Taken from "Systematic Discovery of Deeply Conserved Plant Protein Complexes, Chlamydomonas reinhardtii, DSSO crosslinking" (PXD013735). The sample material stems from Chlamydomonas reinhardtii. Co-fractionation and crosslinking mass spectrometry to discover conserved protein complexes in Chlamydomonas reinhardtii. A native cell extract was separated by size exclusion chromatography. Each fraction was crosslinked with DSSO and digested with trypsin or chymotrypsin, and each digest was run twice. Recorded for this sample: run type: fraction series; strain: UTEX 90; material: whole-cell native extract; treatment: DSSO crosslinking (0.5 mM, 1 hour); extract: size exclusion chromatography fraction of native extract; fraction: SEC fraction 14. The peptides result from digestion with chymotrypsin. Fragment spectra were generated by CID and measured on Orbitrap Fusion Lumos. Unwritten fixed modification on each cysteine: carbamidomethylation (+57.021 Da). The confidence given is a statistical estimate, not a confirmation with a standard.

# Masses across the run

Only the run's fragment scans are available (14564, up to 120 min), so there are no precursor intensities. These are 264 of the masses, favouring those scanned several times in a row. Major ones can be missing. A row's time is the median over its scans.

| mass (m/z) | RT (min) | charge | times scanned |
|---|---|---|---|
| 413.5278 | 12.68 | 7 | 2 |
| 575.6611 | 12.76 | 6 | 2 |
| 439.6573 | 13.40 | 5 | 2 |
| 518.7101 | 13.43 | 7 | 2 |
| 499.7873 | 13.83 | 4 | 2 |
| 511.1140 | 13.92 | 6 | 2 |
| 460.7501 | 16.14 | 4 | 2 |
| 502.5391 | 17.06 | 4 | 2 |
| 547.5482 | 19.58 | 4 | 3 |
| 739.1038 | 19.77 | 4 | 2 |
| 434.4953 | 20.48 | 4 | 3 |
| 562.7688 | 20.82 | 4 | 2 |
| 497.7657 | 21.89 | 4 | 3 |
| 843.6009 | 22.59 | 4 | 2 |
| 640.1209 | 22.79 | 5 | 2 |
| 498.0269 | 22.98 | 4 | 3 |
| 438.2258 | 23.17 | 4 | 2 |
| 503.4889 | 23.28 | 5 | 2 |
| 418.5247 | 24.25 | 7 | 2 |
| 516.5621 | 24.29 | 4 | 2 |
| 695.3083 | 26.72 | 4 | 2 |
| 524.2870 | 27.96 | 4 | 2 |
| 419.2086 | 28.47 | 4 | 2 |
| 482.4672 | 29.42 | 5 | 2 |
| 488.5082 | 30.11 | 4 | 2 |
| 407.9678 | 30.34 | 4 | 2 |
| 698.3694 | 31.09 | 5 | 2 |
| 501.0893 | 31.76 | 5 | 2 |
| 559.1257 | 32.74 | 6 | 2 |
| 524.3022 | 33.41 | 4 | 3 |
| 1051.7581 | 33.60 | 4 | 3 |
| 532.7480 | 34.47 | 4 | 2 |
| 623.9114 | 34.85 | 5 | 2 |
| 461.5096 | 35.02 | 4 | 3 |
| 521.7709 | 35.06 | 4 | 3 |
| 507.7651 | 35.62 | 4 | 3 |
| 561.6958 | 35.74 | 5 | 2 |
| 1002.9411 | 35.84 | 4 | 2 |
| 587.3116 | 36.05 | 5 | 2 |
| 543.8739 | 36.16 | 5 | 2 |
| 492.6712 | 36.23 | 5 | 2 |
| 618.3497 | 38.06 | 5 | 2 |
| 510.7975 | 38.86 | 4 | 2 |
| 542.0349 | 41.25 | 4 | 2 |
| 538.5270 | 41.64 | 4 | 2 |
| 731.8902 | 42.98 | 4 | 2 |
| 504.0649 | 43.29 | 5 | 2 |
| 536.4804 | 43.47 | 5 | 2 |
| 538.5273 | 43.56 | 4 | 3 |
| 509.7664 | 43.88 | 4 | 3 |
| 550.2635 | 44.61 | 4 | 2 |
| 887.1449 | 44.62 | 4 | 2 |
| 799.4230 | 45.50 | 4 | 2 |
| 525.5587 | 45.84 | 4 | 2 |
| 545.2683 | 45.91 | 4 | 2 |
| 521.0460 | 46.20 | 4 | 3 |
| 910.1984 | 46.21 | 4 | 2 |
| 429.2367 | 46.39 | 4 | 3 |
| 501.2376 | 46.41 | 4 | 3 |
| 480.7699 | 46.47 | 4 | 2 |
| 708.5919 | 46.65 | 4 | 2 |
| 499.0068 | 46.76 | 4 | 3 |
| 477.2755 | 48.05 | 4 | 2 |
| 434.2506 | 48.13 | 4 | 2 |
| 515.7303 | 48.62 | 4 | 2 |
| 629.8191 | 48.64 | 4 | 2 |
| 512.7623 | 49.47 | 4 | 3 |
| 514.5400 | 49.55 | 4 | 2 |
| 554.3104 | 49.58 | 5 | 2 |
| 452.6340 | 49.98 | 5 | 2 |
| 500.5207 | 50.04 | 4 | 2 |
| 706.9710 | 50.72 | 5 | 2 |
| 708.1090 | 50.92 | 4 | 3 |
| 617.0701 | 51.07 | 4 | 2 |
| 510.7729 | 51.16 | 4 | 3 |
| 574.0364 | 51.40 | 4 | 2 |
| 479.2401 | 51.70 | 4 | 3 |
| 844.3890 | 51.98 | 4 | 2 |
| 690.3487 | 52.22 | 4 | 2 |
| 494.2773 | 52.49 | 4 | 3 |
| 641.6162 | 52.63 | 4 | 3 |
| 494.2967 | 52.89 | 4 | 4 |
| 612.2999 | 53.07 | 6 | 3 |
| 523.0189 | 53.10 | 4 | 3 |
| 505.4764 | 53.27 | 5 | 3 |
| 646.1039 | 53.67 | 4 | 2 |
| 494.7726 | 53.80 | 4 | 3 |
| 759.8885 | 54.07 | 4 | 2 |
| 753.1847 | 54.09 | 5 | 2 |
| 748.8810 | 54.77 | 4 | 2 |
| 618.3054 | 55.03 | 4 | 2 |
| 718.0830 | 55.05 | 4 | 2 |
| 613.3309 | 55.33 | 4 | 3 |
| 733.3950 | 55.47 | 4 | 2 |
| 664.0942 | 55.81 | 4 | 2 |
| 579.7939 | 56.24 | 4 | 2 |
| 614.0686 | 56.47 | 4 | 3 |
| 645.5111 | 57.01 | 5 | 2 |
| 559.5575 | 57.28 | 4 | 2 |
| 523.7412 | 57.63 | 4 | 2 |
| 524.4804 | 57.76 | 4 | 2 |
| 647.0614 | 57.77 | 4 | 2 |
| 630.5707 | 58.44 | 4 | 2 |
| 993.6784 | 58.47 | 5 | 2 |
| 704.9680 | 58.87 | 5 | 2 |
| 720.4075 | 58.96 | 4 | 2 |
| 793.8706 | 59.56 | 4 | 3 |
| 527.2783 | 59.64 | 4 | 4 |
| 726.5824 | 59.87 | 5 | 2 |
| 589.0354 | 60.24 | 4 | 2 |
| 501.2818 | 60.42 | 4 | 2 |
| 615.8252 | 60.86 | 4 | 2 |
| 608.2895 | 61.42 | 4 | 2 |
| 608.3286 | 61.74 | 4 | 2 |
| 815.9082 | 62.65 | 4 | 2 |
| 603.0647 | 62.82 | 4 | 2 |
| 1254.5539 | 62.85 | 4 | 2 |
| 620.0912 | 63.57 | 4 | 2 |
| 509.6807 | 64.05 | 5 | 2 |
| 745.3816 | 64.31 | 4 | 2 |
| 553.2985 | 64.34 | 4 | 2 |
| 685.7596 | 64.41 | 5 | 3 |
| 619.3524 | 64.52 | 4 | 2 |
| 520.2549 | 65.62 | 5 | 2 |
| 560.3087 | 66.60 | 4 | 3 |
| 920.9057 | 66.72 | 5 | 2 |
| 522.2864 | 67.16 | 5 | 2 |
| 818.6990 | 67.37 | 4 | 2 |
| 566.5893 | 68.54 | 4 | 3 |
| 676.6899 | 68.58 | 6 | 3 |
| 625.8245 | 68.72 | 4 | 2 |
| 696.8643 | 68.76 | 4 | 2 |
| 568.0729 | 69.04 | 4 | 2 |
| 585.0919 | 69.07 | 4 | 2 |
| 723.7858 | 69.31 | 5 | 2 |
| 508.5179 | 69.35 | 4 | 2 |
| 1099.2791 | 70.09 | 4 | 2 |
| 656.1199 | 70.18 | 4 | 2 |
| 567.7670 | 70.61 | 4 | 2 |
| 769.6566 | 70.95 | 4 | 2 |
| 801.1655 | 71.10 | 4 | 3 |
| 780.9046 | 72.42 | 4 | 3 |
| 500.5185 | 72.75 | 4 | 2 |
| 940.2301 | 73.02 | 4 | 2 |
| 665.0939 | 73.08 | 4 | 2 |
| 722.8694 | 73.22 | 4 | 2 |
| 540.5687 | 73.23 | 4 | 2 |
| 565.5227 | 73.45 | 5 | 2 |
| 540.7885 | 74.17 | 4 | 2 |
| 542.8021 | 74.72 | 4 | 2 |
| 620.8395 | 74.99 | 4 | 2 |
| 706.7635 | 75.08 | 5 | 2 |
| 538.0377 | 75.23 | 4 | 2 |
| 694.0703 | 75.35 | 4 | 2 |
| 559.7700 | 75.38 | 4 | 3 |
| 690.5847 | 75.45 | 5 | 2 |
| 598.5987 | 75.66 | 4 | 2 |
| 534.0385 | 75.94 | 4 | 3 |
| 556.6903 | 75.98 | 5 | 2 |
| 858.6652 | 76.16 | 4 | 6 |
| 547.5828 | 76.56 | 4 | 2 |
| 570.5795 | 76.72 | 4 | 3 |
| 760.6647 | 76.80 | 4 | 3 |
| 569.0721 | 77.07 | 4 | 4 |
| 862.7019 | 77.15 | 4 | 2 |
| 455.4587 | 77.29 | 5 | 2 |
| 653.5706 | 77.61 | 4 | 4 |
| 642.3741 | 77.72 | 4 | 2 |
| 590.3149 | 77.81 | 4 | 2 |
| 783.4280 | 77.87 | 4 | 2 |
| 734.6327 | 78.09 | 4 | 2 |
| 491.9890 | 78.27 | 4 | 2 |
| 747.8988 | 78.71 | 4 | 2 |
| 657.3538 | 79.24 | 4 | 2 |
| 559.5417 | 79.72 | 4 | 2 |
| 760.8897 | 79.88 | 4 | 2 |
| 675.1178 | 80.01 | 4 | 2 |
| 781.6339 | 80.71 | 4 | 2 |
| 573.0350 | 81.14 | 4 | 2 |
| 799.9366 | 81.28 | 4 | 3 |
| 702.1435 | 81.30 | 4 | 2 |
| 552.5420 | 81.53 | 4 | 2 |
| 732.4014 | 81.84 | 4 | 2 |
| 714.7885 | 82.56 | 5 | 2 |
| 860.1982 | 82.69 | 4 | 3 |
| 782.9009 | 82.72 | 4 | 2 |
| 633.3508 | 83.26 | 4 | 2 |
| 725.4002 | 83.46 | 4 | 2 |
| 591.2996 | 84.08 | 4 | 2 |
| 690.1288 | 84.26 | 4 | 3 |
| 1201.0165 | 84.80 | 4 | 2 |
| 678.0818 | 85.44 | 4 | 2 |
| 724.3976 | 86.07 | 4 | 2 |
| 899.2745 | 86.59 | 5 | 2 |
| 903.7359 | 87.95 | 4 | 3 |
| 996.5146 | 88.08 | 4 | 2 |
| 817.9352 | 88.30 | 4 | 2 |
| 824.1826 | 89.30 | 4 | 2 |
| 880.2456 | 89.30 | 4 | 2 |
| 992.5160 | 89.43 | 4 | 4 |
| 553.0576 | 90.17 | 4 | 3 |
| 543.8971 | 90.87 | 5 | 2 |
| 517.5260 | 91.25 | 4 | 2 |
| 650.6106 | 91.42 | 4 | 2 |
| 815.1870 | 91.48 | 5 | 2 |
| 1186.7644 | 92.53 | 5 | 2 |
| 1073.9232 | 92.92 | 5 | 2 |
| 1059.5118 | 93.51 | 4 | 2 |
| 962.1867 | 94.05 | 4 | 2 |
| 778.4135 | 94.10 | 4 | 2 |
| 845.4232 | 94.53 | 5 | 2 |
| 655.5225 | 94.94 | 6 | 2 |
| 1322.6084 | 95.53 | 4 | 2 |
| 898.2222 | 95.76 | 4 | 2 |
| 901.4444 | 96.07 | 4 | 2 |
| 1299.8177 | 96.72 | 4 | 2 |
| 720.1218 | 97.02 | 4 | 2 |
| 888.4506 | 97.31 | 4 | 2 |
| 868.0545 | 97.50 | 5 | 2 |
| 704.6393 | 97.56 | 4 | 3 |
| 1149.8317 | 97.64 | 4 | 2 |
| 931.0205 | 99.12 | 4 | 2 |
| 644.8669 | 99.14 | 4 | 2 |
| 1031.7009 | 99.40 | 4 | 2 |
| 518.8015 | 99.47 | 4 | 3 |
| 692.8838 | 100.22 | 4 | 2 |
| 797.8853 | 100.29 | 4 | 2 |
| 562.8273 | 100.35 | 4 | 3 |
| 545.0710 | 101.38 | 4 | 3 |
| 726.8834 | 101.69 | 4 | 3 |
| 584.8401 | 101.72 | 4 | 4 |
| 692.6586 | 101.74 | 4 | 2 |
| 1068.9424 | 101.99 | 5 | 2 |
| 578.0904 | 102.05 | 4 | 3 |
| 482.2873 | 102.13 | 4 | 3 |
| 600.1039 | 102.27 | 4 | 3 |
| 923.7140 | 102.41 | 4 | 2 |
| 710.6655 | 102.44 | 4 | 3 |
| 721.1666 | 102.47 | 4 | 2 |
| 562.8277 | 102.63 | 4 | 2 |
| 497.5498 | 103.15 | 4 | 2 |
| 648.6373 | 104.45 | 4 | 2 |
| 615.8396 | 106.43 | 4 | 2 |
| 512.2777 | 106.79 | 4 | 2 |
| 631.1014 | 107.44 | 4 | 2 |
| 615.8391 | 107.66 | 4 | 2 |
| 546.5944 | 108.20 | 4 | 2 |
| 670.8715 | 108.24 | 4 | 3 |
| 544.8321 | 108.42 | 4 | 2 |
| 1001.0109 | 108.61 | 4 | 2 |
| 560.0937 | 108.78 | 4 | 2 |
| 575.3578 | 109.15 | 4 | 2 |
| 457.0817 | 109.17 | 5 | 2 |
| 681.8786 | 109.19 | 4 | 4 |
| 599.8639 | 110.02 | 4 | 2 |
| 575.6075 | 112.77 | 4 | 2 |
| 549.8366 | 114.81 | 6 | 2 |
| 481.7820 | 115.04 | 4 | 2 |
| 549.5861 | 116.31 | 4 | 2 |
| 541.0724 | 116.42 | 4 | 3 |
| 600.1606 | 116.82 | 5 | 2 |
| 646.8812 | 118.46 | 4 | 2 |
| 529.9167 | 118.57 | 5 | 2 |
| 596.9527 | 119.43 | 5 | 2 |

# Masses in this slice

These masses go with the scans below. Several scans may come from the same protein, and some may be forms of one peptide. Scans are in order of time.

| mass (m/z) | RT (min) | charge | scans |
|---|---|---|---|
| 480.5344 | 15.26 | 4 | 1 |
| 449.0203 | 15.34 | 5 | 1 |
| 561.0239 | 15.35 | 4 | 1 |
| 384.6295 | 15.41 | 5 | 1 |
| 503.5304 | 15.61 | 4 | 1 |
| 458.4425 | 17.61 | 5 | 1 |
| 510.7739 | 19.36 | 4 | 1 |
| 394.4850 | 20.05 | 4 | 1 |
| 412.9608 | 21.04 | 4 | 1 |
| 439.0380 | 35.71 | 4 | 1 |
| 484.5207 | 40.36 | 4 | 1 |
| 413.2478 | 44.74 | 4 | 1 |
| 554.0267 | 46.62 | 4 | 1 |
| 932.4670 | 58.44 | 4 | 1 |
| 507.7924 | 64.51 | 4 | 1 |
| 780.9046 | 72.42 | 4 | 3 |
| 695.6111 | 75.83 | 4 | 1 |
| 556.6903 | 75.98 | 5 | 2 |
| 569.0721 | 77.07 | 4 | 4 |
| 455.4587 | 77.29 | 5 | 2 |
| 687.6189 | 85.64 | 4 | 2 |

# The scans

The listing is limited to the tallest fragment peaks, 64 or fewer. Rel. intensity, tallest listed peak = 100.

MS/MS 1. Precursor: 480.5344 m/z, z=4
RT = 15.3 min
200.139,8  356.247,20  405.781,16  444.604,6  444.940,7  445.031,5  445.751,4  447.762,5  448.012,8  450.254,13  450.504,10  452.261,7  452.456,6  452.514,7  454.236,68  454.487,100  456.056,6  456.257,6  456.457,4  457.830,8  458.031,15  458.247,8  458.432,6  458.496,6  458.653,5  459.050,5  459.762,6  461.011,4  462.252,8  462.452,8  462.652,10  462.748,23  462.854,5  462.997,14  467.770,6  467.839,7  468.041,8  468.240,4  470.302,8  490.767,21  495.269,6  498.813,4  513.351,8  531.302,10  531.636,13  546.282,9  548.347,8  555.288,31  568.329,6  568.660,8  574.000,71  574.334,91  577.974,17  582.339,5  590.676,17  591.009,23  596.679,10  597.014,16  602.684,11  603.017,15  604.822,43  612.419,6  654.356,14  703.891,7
Annotated peaks: 582.34 [y5]; 462.25 [y8²⁺]; 490.77 [y9²⁺]; 555.29 [y10²⁺]; 604.82 [y11²⁺]; 654.36 [y12²⁺]; 703.89 [y13²⁺]; 531.30 [y15³⁺]; 574.00 [y16³⁺]; 200.14 [b2]; 513.35 [b5]; 612.42 [b6]; 356.25 [b7²⁺]; 405.78 [b8²⁺]; 470.30 [b9²⁺]; 498.81 [b10²⁺]; 548.35 [b11²⁺]; 596.68 [b17³⁺]; 546.28 [y10-H2O²⁺]; 531.64 [y15³⁺ isotope]; 574.33 [y16³⁺ isotope]; 597.01 [b17³⁺ isotope]
Sequence: AKKGKVVVEGVNQGQKHL
Assignment confidence: almost certain
Source protein: KOW domain-containing protein (CHLRE_16g652550v5, A8J9D9)

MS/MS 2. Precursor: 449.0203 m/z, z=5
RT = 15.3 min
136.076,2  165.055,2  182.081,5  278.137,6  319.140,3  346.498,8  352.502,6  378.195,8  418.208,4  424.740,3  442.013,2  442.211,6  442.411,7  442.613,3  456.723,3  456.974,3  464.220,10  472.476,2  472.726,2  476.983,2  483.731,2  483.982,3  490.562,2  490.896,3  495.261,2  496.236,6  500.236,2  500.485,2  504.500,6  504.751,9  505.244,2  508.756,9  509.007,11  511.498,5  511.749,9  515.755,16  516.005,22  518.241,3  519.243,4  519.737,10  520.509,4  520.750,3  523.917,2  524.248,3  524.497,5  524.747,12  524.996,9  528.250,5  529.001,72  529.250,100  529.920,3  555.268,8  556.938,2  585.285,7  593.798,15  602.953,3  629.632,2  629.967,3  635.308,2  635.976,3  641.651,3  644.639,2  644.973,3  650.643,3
Annotated peaks: 182.08 [y1]; 319.14 [y2]; 418.21 [y3]; 555.27 [y4]; 278.14 [y4²⁺]; 378.20 [y6²⁺]; 464.22 [y8²⁺]; 528.25 [y9²⁺]; 352.50 [y9³⁺]; 495.26 [y13³⁺]; 629.63 [y16³⁺]; 593.80 [b10²⁺]; 496.24 [b13³⁺]; 529.92 [b14³⁺]; 641.65 [b17³⁺]; 519.24 [y9-H2O²⁺]; 519.74 [y9-NH3²⁺]; 520.75 [b9-H2O²⁺]; 585.29 [b10-NH3²⁺]; 136.08 [imm(Y)]; 629.97 [y16³⁺ isotope]
Sequence: KPENCEKTAKQGDTVHVHY
Assignment confidence: almost certain
Source protein: peptidylprolyl isomerase (CHLRE_11g479050v5, A8J746)

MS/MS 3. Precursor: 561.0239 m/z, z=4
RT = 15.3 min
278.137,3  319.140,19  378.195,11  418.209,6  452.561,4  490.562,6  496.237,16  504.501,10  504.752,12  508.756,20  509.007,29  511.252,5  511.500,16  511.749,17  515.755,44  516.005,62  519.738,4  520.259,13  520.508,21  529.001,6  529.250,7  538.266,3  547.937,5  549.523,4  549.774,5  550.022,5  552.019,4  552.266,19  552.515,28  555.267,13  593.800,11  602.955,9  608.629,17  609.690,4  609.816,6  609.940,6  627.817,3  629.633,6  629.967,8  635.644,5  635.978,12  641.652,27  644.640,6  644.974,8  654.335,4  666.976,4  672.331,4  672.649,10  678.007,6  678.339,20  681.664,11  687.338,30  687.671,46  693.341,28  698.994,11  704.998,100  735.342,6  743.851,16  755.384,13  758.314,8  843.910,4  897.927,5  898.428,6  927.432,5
The same neutral mass as scan 2, at another charge and at about the same time. The peaks in common include that scan's b13³⁺, b17³⁺, y2, y3, y4, y4²⁺, y6²⁺ and y16³⁺.
Annotated peaks: 319.14 [y2]; 418.21 [y3]; 555.27 [y4]; 278.14 [y4²⁺]; 654.34 [y5]; 755.38 [y6]; 378.20 [y6²⁺]; 927.43 [y8]; 627.82 [y11²⁺]; 678.34 [y12²⁺]; 452.56 [y12³⁺]; 629.63 [y16³⁺]; 672.65 [y17³⁺]; 705.00 [y18³⁺]; 529.00 [y18⁴⁺]; 758.31 [b6]; 593.80 [b10²⁺]; 743.85 [b13²⁺]; 496.24 [b13³⁺]; 843.91 [b15²⁺]; 608.63 [b16³⁺]; 641.65 [b17³⁺]; 687.34 [b18³⁺]; 519.74 [y9-NH3²⁺]; 735.34 [b13-NH3²⁺]; 529.25 [y18⁴⁺ isotope]; 629.97 [y16³⁺ isotope]; 687.67 [b18³⁺ isotope]
Sequence: KPENCEKTAKQGDTVHVHY
Assignment confidence: almost certain
Source protein: peptidylprolyl isomerase (CHLRE_11g479050v5, A8J746)

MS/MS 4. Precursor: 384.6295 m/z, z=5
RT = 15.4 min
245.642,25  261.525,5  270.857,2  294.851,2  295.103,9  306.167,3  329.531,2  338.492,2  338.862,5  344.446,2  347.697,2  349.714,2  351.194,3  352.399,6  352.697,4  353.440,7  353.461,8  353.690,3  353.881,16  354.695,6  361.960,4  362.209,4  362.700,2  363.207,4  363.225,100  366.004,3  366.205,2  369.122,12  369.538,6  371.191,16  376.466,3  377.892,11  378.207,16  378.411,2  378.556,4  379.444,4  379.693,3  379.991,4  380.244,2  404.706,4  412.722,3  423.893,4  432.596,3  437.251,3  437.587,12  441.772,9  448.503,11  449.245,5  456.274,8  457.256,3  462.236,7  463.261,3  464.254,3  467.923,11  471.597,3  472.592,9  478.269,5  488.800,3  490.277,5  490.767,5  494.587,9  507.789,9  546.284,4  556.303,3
Annotated peaks: 412.72 [y7²⁺]; 490.77 [y9²⁺]; 270.86 [b8³⁺]; 546.28 [y10-H2O²⁺]
Sequence: AKKGKVVVEGVNQGQKHL
Assignment confidence: about even
Source protein: KOW domain-containing protein (CHLRE_16g652550v5, A8J9D9), if the peptide is right

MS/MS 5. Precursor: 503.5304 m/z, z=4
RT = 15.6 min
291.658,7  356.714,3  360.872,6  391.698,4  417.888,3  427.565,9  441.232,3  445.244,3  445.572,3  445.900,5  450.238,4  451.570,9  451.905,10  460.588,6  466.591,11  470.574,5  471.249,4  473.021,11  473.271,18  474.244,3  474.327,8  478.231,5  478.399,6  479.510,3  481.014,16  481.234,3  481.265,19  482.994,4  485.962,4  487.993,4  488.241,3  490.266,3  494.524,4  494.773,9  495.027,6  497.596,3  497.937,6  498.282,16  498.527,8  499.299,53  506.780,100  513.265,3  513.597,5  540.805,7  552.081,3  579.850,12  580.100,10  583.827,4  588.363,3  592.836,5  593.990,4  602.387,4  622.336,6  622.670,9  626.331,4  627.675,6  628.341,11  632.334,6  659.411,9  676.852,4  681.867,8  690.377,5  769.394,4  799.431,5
Annotated peaks: 474.33 [y4]; 602.39 [y5]; 659.41 [y6]; 628.34 [y16³⁺]; 626.33 [b10²⁺]; 417.89 [b10³⁺]; 676.85 [b11²⁺]; 451.57 [b11³⁺]; 470.57 [b12³⁺]; 769.39 [b13²⁺]; 513.27 [b13³⁺]; 451.91 [b11³⁺ isotope]; 513.60 [b13³⁺ isotope]
Sequence: KHLKPKM(+15.99)ENETGQIKTL
Assignment confidence: more likely than not
Source protein: KOW domain-containing protein (CHLRE_16g652550v5, A8J9D9), if the peptide is right

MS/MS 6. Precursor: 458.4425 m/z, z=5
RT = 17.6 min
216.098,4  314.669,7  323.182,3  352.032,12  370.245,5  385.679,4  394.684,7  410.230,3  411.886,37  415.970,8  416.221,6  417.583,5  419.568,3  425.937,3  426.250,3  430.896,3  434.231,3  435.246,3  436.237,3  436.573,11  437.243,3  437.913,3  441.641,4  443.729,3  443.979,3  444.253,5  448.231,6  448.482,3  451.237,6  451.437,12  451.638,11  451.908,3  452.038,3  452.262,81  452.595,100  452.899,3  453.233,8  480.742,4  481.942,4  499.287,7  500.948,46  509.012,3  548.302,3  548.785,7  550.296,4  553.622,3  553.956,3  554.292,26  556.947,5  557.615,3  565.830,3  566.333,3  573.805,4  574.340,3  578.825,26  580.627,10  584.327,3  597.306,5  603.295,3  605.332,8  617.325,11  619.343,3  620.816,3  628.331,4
Annotated peaks: 481.94 [y12³⁺]; 500.95 [y13³⁺]; 554.29 [y14³⁺]; 597.31 [y15³⁺]; 370.25 [b3]; 499.29 [b4]; 628.33 [b5]; 314.67 [b5²⁺]; 394.68 [b6²⁺]; 385.68 [b6-H2O²⁺]
Sequence: KQLEECGLM(+15.99)EKAPEKGRRL
Assignment confidence: less likely
Source protein: Small ribosomal subunit protein eS19 (CHLRE_02g106600v5, A8I403), if the peptide is right

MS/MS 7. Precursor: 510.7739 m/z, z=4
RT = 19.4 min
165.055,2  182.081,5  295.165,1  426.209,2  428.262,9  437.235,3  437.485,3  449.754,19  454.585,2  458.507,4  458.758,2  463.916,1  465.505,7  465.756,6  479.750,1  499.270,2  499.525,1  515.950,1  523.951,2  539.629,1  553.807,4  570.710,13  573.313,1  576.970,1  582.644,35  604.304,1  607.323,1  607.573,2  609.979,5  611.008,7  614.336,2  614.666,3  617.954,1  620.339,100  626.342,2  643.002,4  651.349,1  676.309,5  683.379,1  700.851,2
Annotated peaks: 182.08 [y1]; 295.17 [y2]; 651.35 [y5]; 523.95 [y14³⁺]; 609.98 [y16³⁺]; 643.00 [y17³⁺]; 463.92 [b13³⁺]; 515.95 [b14³⁺]; 539.63 [b15³⁺]; 582.64 [b16³⁺]; 620.34 [b17³⁺]
Sequence: IVEEARRGGVQGHRAELY
Assignment confidence: highly likely
Source protein: Mg-protoporphyrin IX chelatase (CHLRE_05g242000v5, A8I531)

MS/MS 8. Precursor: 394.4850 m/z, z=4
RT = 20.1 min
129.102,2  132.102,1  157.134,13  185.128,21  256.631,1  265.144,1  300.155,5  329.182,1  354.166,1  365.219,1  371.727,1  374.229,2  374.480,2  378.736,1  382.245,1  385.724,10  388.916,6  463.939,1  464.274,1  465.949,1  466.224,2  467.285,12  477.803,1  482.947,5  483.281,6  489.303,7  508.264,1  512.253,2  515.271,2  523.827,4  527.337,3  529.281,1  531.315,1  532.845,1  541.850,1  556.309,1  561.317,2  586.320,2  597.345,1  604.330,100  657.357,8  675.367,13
Annotated peaks: 467.29 [y7²⁺]; 523.83 [y8²⁺]; 597.35 [y9²⁺]; 463.94 [y11³⁺]; 482.95 [y12³⁺]; 382.25 [b4]; 529.28 [b5]; 265.14 [b5²⁺]; 365.22 [b4-NH3]; 512.25 [b5-NH3]; 256.63 [b5-NH3²⁺]; 464.27 [y11³⁺ isotope]; 483.28 [y12³⁺ isotope]
Sequence: KGPVM(+15.99)LPTKRRIY
Assignment confidence: highly likely
Source protein: Small ribosomal subunit protein uS10 domain-containing protein (CHLRE_03g195650v5, A8IWQ1)

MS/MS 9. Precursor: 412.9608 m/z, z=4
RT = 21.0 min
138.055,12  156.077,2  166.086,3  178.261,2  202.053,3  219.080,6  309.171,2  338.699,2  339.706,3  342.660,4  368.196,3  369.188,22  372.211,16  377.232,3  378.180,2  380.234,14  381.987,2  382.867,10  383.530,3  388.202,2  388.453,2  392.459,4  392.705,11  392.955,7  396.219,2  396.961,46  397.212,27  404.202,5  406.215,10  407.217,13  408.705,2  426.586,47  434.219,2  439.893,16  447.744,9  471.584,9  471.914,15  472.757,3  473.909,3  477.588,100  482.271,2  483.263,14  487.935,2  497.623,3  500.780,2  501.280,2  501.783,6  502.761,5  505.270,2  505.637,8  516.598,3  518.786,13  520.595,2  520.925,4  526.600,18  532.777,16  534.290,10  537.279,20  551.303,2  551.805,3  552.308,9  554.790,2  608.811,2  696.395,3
Annotated peaks: 339.71 [y5²⁺]; 447.74 [y7²⁺]; 483.26 [y8²⁺]; 368.20 [y9³⁺]; 608.81 [y10²⁺]; 406.22 [y10³⁺]; 439.89 [y11³⁺]; 477.59 [y12³⁺]; 526.60 [y13³⁺]; 219.08 [b2]; 342.66 [b6²⁺]; 378.18 [b7²⁺]; 396.96 [prec-CH4SO⁴⁺]; 408.71 [prec-NH3⁴⁺]; 397.21 [prec-CH4SO⁴⁺ isotope]
Sequence: AM(+15.99)LTNHATDRAIRY
Assignment confidence: almost certain
Source protein: Coatomer subunit beta (CHLRE_04g217921v5, A0A2K3DTG4)

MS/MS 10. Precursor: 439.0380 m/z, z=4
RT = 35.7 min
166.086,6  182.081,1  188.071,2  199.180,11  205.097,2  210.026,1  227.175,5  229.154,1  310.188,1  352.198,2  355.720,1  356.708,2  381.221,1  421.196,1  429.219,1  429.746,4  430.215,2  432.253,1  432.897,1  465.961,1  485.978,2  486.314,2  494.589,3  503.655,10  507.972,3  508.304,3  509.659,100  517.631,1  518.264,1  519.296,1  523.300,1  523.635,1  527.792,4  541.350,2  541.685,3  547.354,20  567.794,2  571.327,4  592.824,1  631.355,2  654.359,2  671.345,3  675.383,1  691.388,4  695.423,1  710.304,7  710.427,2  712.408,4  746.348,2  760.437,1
Annotated peaks: 485.98 [y14³⁺]; 509.66 [y15³⁺]; 547.35 [y16³⁺]; 227.18 [b2]; 541.35 [b16³⁺]; 199.18 [a2]; 486.31 [y14³⁺ isotope]; 541.69 [b16³⁺ isotope]
Sequence: IIAGKDKGKVGTIIKVL
Assignment confidence: more likely than not
Source protein: KOW domain-containing protein (CHLRE_16g652550v5, A8J9D9), if the peptide is right

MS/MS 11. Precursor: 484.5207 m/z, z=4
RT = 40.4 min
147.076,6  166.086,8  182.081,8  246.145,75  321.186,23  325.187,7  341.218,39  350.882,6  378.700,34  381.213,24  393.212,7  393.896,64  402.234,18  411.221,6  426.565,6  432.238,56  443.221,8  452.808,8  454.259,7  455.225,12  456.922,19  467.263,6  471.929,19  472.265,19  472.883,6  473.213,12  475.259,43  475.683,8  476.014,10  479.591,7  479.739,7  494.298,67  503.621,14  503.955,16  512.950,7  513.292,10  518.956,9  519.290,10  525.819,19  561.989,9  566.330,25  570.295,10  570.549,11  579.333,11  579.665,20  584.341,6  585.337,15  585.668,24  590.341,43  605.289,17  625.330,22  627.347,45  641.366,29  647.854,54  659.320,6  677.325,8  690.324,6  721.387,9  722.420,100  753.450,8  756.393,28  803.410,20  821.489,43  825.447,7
Annotated peaks: 182.08 [y1]; 381.21 [y3]; 494.30 [y4]; 641.37 [y5]; 321.19 [y5²⁺]; 756.39 [y6]; 378.70 [y6²⁺]; 443.22 [y7²⁺]; 525.82 [b10²⁺]; 350.88 [b10³⁺]; 590.34 [b11²⁺]; 393.90 [b11³⁺]; 647.85 [b12²⁺]; 432.24 [b12³⁺]; 721.39 [b13²⁺]; 518.96 [b14³⁺]; 585.34 [b16³⁺]; 519.29 [b14³⁺ isotope]; 585.67 [b16³⁺ isotope]
Sequence: KPKSVKDVPAEDFIKAY
Assignment confidence: highly likely
Source protein: Small ribosomal subunit protein eS19 (CHLRE_02g106600v5, A8I403)

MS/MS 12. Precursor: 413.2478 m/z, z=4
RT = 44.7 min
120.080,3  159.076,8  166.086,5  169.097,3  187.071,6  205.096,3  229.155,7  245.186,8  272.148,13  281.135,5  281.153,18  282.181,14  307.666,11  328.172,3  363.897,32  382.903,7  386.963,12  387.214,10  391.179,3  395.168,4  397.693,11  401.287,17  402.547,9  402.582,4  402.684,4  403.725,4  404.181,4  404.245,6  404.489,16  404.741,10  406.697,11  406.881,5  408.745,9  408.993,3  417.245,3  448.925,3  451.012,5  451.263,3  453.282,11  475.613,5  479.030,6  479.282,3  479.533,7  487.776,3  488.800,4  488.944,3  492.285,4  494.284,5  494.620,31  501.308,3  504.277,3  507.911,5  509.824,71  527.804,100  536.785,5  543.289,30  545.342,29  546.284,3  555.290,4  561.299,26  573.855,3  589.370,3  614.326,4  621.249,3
Annotated peaks: 417.25 [y3]; 504.28 [y4]; 561.30 [y5]; 281.15 [y5²⁺]; 453.28 [b8²⁺]; 509.82 [b9²⁺]; 545.34 [b10²⁺]; 363.90 [b10³⁺]; 573.86 [b11²⁺]; 382.90 [b11³⁺]; 543.29 [y5-H2O]; 272.15 [y5-H2O²⁺]; 614.33 [y6-H2O]; 307.67 [y6-H2O²⁺]; 169.10 [b2-NH3]; 501.31 [b9-NH3²⁺]; 408.75 [prec-H2O⁴⁺]; 408.99 [prec-NH3⁴⁺]
Sequence: KGKLHLIDLAGSERL
Assignment confidence: highly likely
Source protein: Kinesin-like protein (CHLRE_03g145107v5, A0A2K3DV85)

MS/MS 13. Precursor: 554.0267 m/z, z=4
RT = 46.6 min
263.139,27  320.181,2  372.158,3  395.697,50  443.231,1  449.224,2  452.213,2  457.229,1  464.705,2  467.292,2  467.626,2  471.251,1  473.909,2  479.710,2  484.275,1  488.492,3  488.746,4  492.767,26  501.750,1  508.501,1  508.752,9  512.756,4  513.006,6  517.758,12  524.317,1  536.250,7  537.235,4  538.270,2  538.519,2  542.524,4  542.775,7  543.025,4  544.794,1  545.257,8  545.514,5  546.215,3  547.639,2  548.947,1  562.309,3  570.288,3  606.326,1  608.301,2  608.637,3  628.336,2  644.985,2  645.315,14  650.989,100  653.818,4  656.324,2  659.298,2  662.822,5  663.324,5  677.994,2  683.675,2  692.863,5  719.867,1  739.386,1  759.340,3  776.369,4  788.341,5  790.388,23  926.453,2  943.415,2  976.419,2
Annotated peaks: 263.14 [y2]; 776.37 [y6]; 488.75 [y8²⁺]; 662.82 [b13²⁺]; 570.29 [b16³⁺]; 608.30 [b17³⁺]; 650.99 [b18³⁺]; 759.34 [y6-NH3]; 484.28 [b5-NH3]; 656.32 [b7-NH3]; 653.82 [b13-H2O²⁺]; 608.64 [b17³⁺ isotope]; 663.32 [b13²⁺ isotope]
Sequence: TGKLTDGSKFDSSLDRNQPF
Assignment confidence: highly likely
Source protein: peptidylprolyl isomerase (CHLRE_11g479050v5, A8J746)

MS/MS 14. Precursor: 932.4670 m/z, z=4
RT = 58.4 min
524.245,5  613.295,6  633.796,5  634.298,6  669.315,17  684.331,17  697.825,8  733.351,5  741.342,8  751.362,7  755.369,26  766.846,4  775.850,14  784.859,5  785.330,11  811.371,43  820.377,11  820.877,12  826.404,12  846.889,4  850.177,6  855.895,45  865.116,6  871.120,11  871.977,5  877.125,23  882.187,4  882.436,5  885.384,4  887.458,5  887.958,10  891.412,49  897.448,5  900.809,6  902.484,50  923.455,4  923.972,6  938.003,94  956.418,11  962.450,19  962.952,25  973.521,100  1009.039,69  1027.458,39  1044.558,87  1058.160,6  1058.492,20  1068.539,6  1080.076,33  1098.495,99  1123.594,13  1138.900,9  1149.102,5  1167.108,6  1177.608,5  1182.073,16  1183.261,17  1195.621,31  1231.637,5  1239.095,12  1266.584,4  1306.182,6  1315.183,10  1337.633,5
Annotated peaks: 902.48 [y18²⁺]; 938.00 [y19²⁺]; 973.52 [y20²⁺]; 1009.04 [y21²⁺]; 1044.56 [y22²⁺]; 1080.08 [y23²⁺]; 1123.59 [y24²⁺]; 1167.11 [y25²⁺]; 1195.62 [y26²⁺]; 1315.18 [y29²⁺]; 877.13 [y29³⁺]; 900.81 [y30³⁺]; 885.38 [b8]; 956.42 [b9]; 1027.46 [b10]; 1098.50 [b11]; 1266.58 [b13]; 1337.63 [b14]; 1306.18 [y29-H2O²⁺]
Sequence: LAEPTEDEAAAPAAGSSAAAAAPTATVGSKRPAVLADGTY
Assignment confidence: highly likely
Source protein: Coatomer subunit beta (CHLRE_04g217921v5, A0A2K3DTG4)

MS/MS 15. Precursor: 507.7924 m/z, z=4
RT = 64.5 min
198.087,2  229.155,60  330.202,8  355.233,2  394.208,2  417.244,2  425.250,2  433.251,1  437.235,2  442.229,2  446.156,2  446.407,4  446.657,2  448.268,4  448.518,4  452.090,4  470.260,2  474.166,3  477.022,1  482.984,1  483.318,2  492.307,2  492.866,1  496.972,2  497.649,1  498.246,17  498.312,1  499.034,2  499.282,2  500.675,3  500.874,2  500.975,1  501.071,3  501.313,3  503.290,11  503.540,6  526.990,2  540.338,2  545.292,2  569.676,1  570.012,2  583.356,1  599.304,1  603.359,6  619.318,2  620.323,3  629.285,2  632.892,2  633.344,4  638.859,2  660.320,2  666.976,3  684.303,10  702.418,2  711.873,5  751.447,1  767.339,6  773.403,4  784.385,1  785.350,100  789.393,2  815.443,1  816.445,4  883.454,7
Annotated peaks: 229.16 [y2]; 425.25 [y9²⁺]; 470.26 [b5]; 433.25 [b9²⁺]; 638.86 [b13²⁺]; 503.29 [prec-H2O⁴⁺]; 503.54 [prec-NH3⁴⁺]; 394.21 [internal PGPAA]
Sequence: VGVDVAAPRSARPGPAAARPL
Assignment confidence: highly likely
Source protein: holo-[acyl-carrier-protein] synthase (CHLRE_07g323750v5, A0A2K3DJ76)

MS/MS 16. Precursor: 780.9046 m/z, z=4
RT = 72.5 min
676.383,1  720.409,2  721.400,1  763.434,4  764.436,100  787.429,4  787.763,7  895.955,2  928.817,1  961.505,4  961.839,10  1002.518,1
Annotated peaks: 721.40 [y7]; 895.96 [y19²⁺]; 1002.52 [y21²⁺]; 961.51 [b30³⁺]; 961.84 [b30³⁺ isotope]
Sequence: AKSVFGEDALVNVSVEKTAGGPDGAGGRLVGY
Assignment confidence: about even
Source protein: Coatomer subunit beta (CHLRE_04g217921v5, A0A2K3DTG4), if the peptide is right

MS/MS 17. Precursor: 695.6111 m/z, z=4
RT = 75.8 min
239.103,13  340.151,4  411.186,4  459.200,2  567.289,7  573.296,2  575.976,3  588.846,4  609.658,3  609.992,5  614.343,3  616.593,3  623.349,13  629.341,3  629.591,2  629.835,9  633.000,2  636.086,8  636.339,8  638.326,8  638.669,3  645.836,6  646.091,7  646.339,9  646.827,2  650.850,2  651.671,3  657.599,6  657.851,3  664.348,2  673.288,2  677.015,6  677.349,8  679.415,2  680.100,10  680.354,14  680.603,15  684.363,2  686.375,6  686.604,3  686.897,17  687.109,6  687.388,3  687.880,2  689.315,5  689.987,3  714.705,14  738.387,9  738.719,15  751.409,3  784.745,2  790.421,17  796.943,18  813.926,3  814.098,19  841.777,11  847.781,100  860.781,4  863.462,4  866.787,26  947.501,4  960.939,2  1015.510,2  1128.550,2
Annotated peaks: 239.10 [y2]; 340.15 [y3]; 411.19 [y4]; 567.29 [y5]; 638.33 [y6]; 751.41 [y7]; 813.93 [b14²⁺]; 863.46 [b15²⁺]; 575.98 [b15³⁺]; 609.66 [b16³⁺]; 638.67 [b17³⁺]; 677.02 [b18³⁺]; 714.71 [b19³⁺]; 738.39 [b20³⁺]; 790.42 [b21³⁺]; 814.10 [b22³⁺]; 847.78 [b23³⁺]; 866.79 [b24³⁺]; 609.99 [b16³⁺ isotope]; 677.35 [b18³⁺ isotope]; 738.72 [b20³⁺ isotope]
Sequence: KNRKGLSQLEVEDEVTSDLARATGY
Assignment confidence: highly likely
Source protein: Coatomer subunit beta (CHLRE_04g217921v5, A0A2K3DTG4)

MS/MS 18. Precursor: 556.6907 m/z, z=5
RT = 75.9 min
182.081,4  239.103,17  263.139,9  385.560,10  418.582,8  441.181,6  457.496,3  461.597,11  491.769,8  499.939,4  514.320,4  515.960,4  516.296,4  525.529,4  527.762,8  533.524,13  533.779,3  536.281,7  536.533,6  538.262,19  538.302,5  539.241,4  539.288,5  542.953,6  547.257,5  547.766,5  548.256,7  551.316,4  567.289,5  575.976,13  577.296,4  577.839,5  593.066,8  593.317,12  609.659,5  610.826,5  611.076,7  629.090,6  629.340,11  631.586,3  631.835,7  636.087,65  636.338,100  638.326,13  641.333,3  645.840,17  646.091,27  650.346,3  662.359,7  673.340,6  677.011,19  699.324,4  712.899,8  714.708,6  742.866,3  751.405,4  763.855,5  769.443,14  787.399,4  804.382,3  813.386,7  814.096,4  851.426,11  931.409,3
Same neutral mass as scan 17, at another charge and at about the same time. The peaks in common include that scan's b16³⁺, b18³⁺, b19³⁺, b22³⁺, y2, y5, y6 and y7.
Annotated peaks: 182.08 [y1]; 239.10 [y2]; 567.29 [y5]; 638.33 [y6]; 751.41 [y7]; 527.76 [y10²⁺]; 577.30 [y11²⁺]; 699.32 [y13²⁺]; 763.86 [y14²⁺]; 813.39 [y15²⁺]; 577.84 [b10²⁺]; 385.56 [b10³⁺]; 418.58 [b11³⁺]; 461.60 [b12³⁺]; 499.94 [b13³⁺]; 542.95 [b14³⁺]; 575.98 [b15³⁺]; 609.66 [b16³⁺]; 677.01 [b18³⁺]; 714.71 [b19³⁺]; 814.10 [b22³⁺]; 804.38 [y15-H2O²⁺]
Sequence: KNRKGLSQLEVEDEVTSDLARATGY
Assignment confidence: almost certain
Source protein: Coatomer subunit beta (CHLRE_04g217921v5, A0A2K3DTG4)

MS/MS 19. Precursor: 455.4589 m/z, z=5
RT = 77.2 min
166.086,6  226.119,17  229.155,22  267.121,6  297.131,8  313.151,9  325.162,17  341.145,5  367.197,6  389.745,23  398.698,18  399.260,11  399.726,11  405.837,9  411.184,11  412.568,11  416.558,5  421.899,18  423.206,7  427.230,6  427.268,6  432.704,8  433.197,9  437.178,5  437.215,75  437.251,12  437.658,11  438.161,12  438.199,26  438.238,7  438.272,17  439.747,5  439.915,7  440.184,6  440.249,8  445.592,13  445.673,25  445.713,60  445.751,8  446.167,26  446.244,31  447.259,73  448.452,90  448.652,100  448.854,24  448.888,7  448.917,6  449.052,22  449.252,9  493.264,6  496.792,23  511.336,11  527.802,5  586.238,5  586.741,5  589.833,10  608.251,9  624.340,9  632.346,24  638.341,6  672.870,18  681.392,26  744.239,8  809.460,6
Annotated peaks: 166.09 [y1]; 389.75 [y7²⁺]; 447.26 [y8²⁺]; 496.79 [y9²⁺]; 589.83 [y10²⁺]; 399.73 [b7²⁺]; 624.34 [y11-H2O²⁺]; 672.87 [y12-H2O²⁺]; 632.35 [b11-H2O²⁺]
Sequence: KANDKIQLPSWVDVVKTGKF
Assignment confidence: highly likely
Source protein: Small ribosomal subunit protein eS19 (CHLRE_02g106600v5, A8I403)

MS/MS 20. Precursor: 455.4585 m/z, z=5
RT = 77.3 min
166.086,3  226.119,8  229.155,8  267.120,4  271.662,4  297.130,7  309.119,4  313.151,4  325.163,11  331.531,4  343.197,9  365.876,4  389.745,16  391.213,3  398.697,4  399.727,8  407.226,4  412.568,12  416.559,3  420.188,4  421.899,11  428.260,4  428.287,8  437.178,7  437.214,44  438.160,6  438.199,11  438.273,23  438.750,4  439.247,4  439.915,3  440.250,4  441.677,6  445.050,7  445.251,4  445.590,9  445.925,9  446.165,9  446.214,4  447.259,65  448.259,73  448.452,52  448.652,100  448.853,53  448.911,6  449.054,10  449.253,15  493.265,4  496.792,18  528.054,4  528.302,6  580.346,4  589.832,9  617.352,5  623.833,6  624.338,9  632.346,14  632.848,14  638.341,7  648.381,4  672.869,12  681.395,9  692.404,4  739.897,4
Same precursor as scan 19 and at about the same time. Recurring here: scan 19's b7²⁺, y1, y7²⁺, y8²⁺, y9²⁺ and y10²⁺.
Annotated peaks: 166.09 [y1]; 580.35 [y5]; 389.75 [y7²⁺]; 447.26 [y8²⁺]; 496.79 [y9²⁺]; 331.53 [y9³⁺]; 589.83 [y10²⁺]; 399.73 [b7²⁺]; 365.88 [b10³⁺]; 624.34 [y11-H2O²⁺]; 672.87 [y12-H2O²⁺]; 391.21 [b7-NH3²⁺]; 632.35 [b11-H2O²⁺]; 428.29 [internal VVKT]; 632.85 [b11-H2O²⁺ isotope]
Sequence: KANDKIQLPSWVDVVKTGKF
Assignment confidence: highly likely
Source protein: Small ribosomal subunit protein eS19 (CHLRE_02g106600v5, A8I403)

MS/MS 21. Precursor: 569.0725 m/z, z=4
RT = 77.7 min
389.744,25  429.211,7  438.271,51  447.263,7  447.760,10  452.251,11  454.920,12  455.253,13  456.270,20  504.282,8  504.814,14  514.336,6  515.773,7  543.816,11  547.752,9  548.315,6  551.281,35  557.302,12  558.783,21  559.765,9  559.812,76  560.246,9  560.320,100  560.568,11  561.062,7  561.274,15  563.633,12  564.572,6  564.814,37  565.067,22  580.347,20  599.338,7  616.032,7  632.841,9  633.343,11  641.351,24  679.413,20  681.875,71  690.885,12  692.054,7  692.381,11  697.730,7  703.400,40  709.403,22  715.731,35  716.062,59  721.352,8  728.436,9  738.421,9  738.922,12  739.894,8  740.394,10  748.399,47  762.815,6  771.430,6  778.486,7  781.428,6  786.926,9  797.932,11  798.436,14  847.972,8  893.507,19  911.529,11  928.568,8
Same neutral mass as scan 20, in a different charge state and at about the same time. Shared peaks include that scan's y5, y7²⁺ and y8²⁺.
Annotated peaks: 452.25 [y4]; 580.35 [y5]; 679.41 [y6]; 778.49 [y7]; 389.74 [y7²⁺]; 893.51 [y8]; 447.26 [y8²⁺]; 633.34 [y11²⁺]; 681.88 [y12²⁺]; 454.92 [y12³⁺]; 738.42 [y13²⁺]; 692.05 [y18³⁺]; 715.73 [y19³⁺]; 429.21 [b4]; 557.30 [b5]; 798.44 [b7]; 911.53 [b8]; 456.27 [b8²⁺]; 548.32 [b10²⁺]; 641.35 [b11²⁺]; 690.89 [b12²⁺]; 748.40 [b13²⁺]; 797.93 [b14²⁺]; 703.40 [b19³⁺]; 781.43 [b7-NH3]; 447.76 [b8-NH3²⁺]; 632.84 [b11-NH3²⁺]; 739.89 [b13-NH3²⁺]; 564.57 [prec-H2O⁴⁺]; 564.81 [prec-NH3⁴⁺]; 455.25 [y12³⁺ isotope]; 565.07 [prec-NH3⁴⁺ isotope]; 716.06 [y19³⁺ isotope]; 738.92 [y13²⁺ isotope]; 740.39 [b13-NH3²⁺ isotope]
Sequence: KANDKIQLPSWVDVVKTGKF
Assignment confidence: almost certain
Source protein: Small ribosomal subunit protein eS19 (CHLRE_02g106600v5, A8I403)

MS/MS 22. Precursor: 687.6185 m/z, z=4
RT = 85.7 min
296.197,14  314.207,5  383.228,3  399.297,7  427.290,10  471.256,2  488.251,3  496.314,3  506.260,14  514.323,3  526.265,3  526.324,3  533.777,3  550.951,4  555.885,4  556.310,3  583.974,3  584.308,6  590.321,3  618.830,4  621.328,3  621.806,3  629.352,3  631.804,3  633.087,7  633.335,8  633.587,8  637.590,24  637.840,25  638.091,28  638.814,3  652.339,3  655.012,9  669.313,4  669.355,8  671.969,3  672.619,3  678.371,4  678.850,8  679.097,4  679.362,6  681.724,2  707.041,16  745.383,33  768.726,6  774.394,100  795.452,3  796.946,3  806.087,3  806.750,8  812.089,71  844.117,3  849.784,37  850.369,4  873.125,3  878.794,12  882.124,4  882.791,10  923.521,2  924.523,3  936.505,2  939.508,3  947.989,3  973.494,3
Annotated peaks: 533.78 [y9²⁺]; 590.32 [y10²⁺]; 618.83 [y11²⁺]; 550.95 [y14³⁺]; 583.97 [y15³⁺]; 655.01 [y17³⁺]; 707.04 [y19³⁺]; 745.38 [y20³⁺]; 774.39 [y21³⁺]; 812.09 [y22³⁺]; 849.78 [y23³⁺]; 637.59 [y23⁴⁺]; 878.79 [y24³⁺]; 314.21 [b3]; 427.29 [b4]; 514.32 [b5]; 629.35 [b6]; 973.49 [y17-NH3²⁺]; 296.20 [b3-H2O]; 496.31 [b5-H2O]; 399.30 [a4]; 584.31 [y15³⁺ isotope]; 637.84 [y23⁴⁺ isotope]; 638.09 [y23⁴⁺ 2nd isotope]
Sequence: LSILSDGVNVVEREGISISHPCRPL
Assignment confidence: almost certain
Source protein: Mg-protoporphyrin IX chelatase (CHLRE_05g242000v5, A8I531)

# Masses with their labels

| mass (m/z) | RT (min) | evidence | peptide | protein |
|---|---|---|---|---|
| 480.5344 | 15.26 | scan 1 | AKKGKVVVEGVNQGQKHL | KOW domain-containing protein (A8J9D9) |
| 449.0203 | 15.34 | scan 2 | KPENCEKTAKQGDTVHVHY | peptidylprolyl isomerase (A8J746) |
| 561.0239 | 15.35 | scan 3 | KPENCEKTAKQGDTVHVHY | peptidylprolyl isomerase (A8J746) |
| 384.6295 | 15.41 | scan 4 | AKKGKVVVEGVNQGQKHL (uncertain) | KOW domain-containing protein (A8J9D9), if the peptide is right |
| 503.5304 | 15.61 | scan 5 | KHLKPKM(+15.99)ENETGQIKTL (uncertain) | KOW domain-containing protein (A8J9D9), if the peptide is right |
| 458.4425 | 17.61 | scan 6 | KQLEECGLM(+15.99)EKAPEKGRRL (only a guess) | Small ribosomal subunit protein eS19 (A8I403), if the peptide is right |
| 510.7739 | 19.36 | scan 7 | IVEEARRGGVQGHRAELY | Mg-protoporphyrin IX chelatase (A8I531) |
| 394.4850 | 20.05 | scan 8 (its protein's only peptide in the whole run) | KGPVM(+15.99)LPTKRRIY | Small ribosomal subunit protein uS10 domain-containing protein (A8IWQ1) (rests on one peptide) |
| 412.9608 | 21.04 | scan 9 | AM(+15.99)LTNHATDRAIRY | Coatomer subunit beta (A0A2K3DTG4) |
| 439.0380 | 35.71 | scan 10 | IIAGKDKGKVGTIIKVL (uncertain) | KOW domain-containing protein (A8J9D9), if the peptide is right |
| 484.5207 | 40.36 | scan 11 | KPKSVKDVPAEDFIKAY | Small ribosomal subunit protein eS19 (A8I403) |
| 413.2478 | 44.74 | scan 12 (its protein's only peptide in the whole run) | KGKLHLIDLAGSERL | Kinesin-like protein (A0A2K3DV85) (rests on one peptide) |
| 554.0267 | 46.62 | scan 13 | TGKLTDGSKFDSSLDRNQPF | peptidylprolyl isomerase (A8J746) |
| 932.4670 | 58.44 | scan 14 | LAEPTEDEAAAPAAGSSAAAAAPTATVGSKRPAVLADGTY | Coatomer subunit beta (A0A2K3DTG4) |
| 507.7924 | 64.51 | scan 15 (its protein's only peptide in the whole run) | VGVDVAAPRSARPGPAAARPL | holo-[acyl-carrier-protein] synthase (A0A2K3DJ76) (rests on one peptide) |
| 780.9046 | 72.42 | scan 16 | AKSVFGEDALVNVSVEKTAGGPDGAGGRLVGY (uncertain) | Coatomer subunit beta (A0A2K3DTG4), if the peptide is right |
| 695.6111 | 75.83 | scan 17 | KNRKGLSQLEVEDEVTSDLARATGY | Coatomer subunit beta (A0A2K3DTG4) |
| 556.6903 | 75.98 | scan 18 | KNRKGLSQLEVEDEVTSDLARATGY | Coatomer subunit beta (A0A2K3DTG4) |
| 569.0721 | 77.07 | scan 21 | KANDKIQLPSWVDVVKTGKF | Small ribosomal subunit protein eS19 (A8I403) |
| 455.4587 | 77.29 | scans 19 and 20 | KANDKIQLPSWVDVVKTGKF | Small ribosomal subunit protein eS19 (A8I403) |
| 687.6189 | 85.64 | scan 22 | LSILSDGVNVVEREGISISHPCRPL | Mg-protoporphyrin IX chelatase (A8I531) |

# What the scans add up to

- Scans 2, 3 and 13: 2 peptides of peptidylprolyl isomerase (CHLRE_11g479050v5, A8J746). These scans cover residues 42-80 of its 143 residues.
- Scans 7 and 22: 2 peptides of Mg-protoporphyrin IX chelatase (CHLRE_05g242000v5, A8I531). These scans cover residues 236-260 and 347-364 of its 767 residues.
- Scans 9, 14, 17 and 18: 3 peptides of Coatomer subunit beta (CHLRE_04g217921v5, A0A2K3DTG4). These scans cover residues 195-208, 486-525 and 686-710 of its 966 residues. Scan 16 may belong here too.
- Scans 11, 19, 20 and 21: 2 peptides of Small ribosomal subunit protein eS19 (CHLRE_02g106600v5, A8I403). These scans cover residues 5-21 and 26-45 of its 150 residues. Scan 6 may belong here too.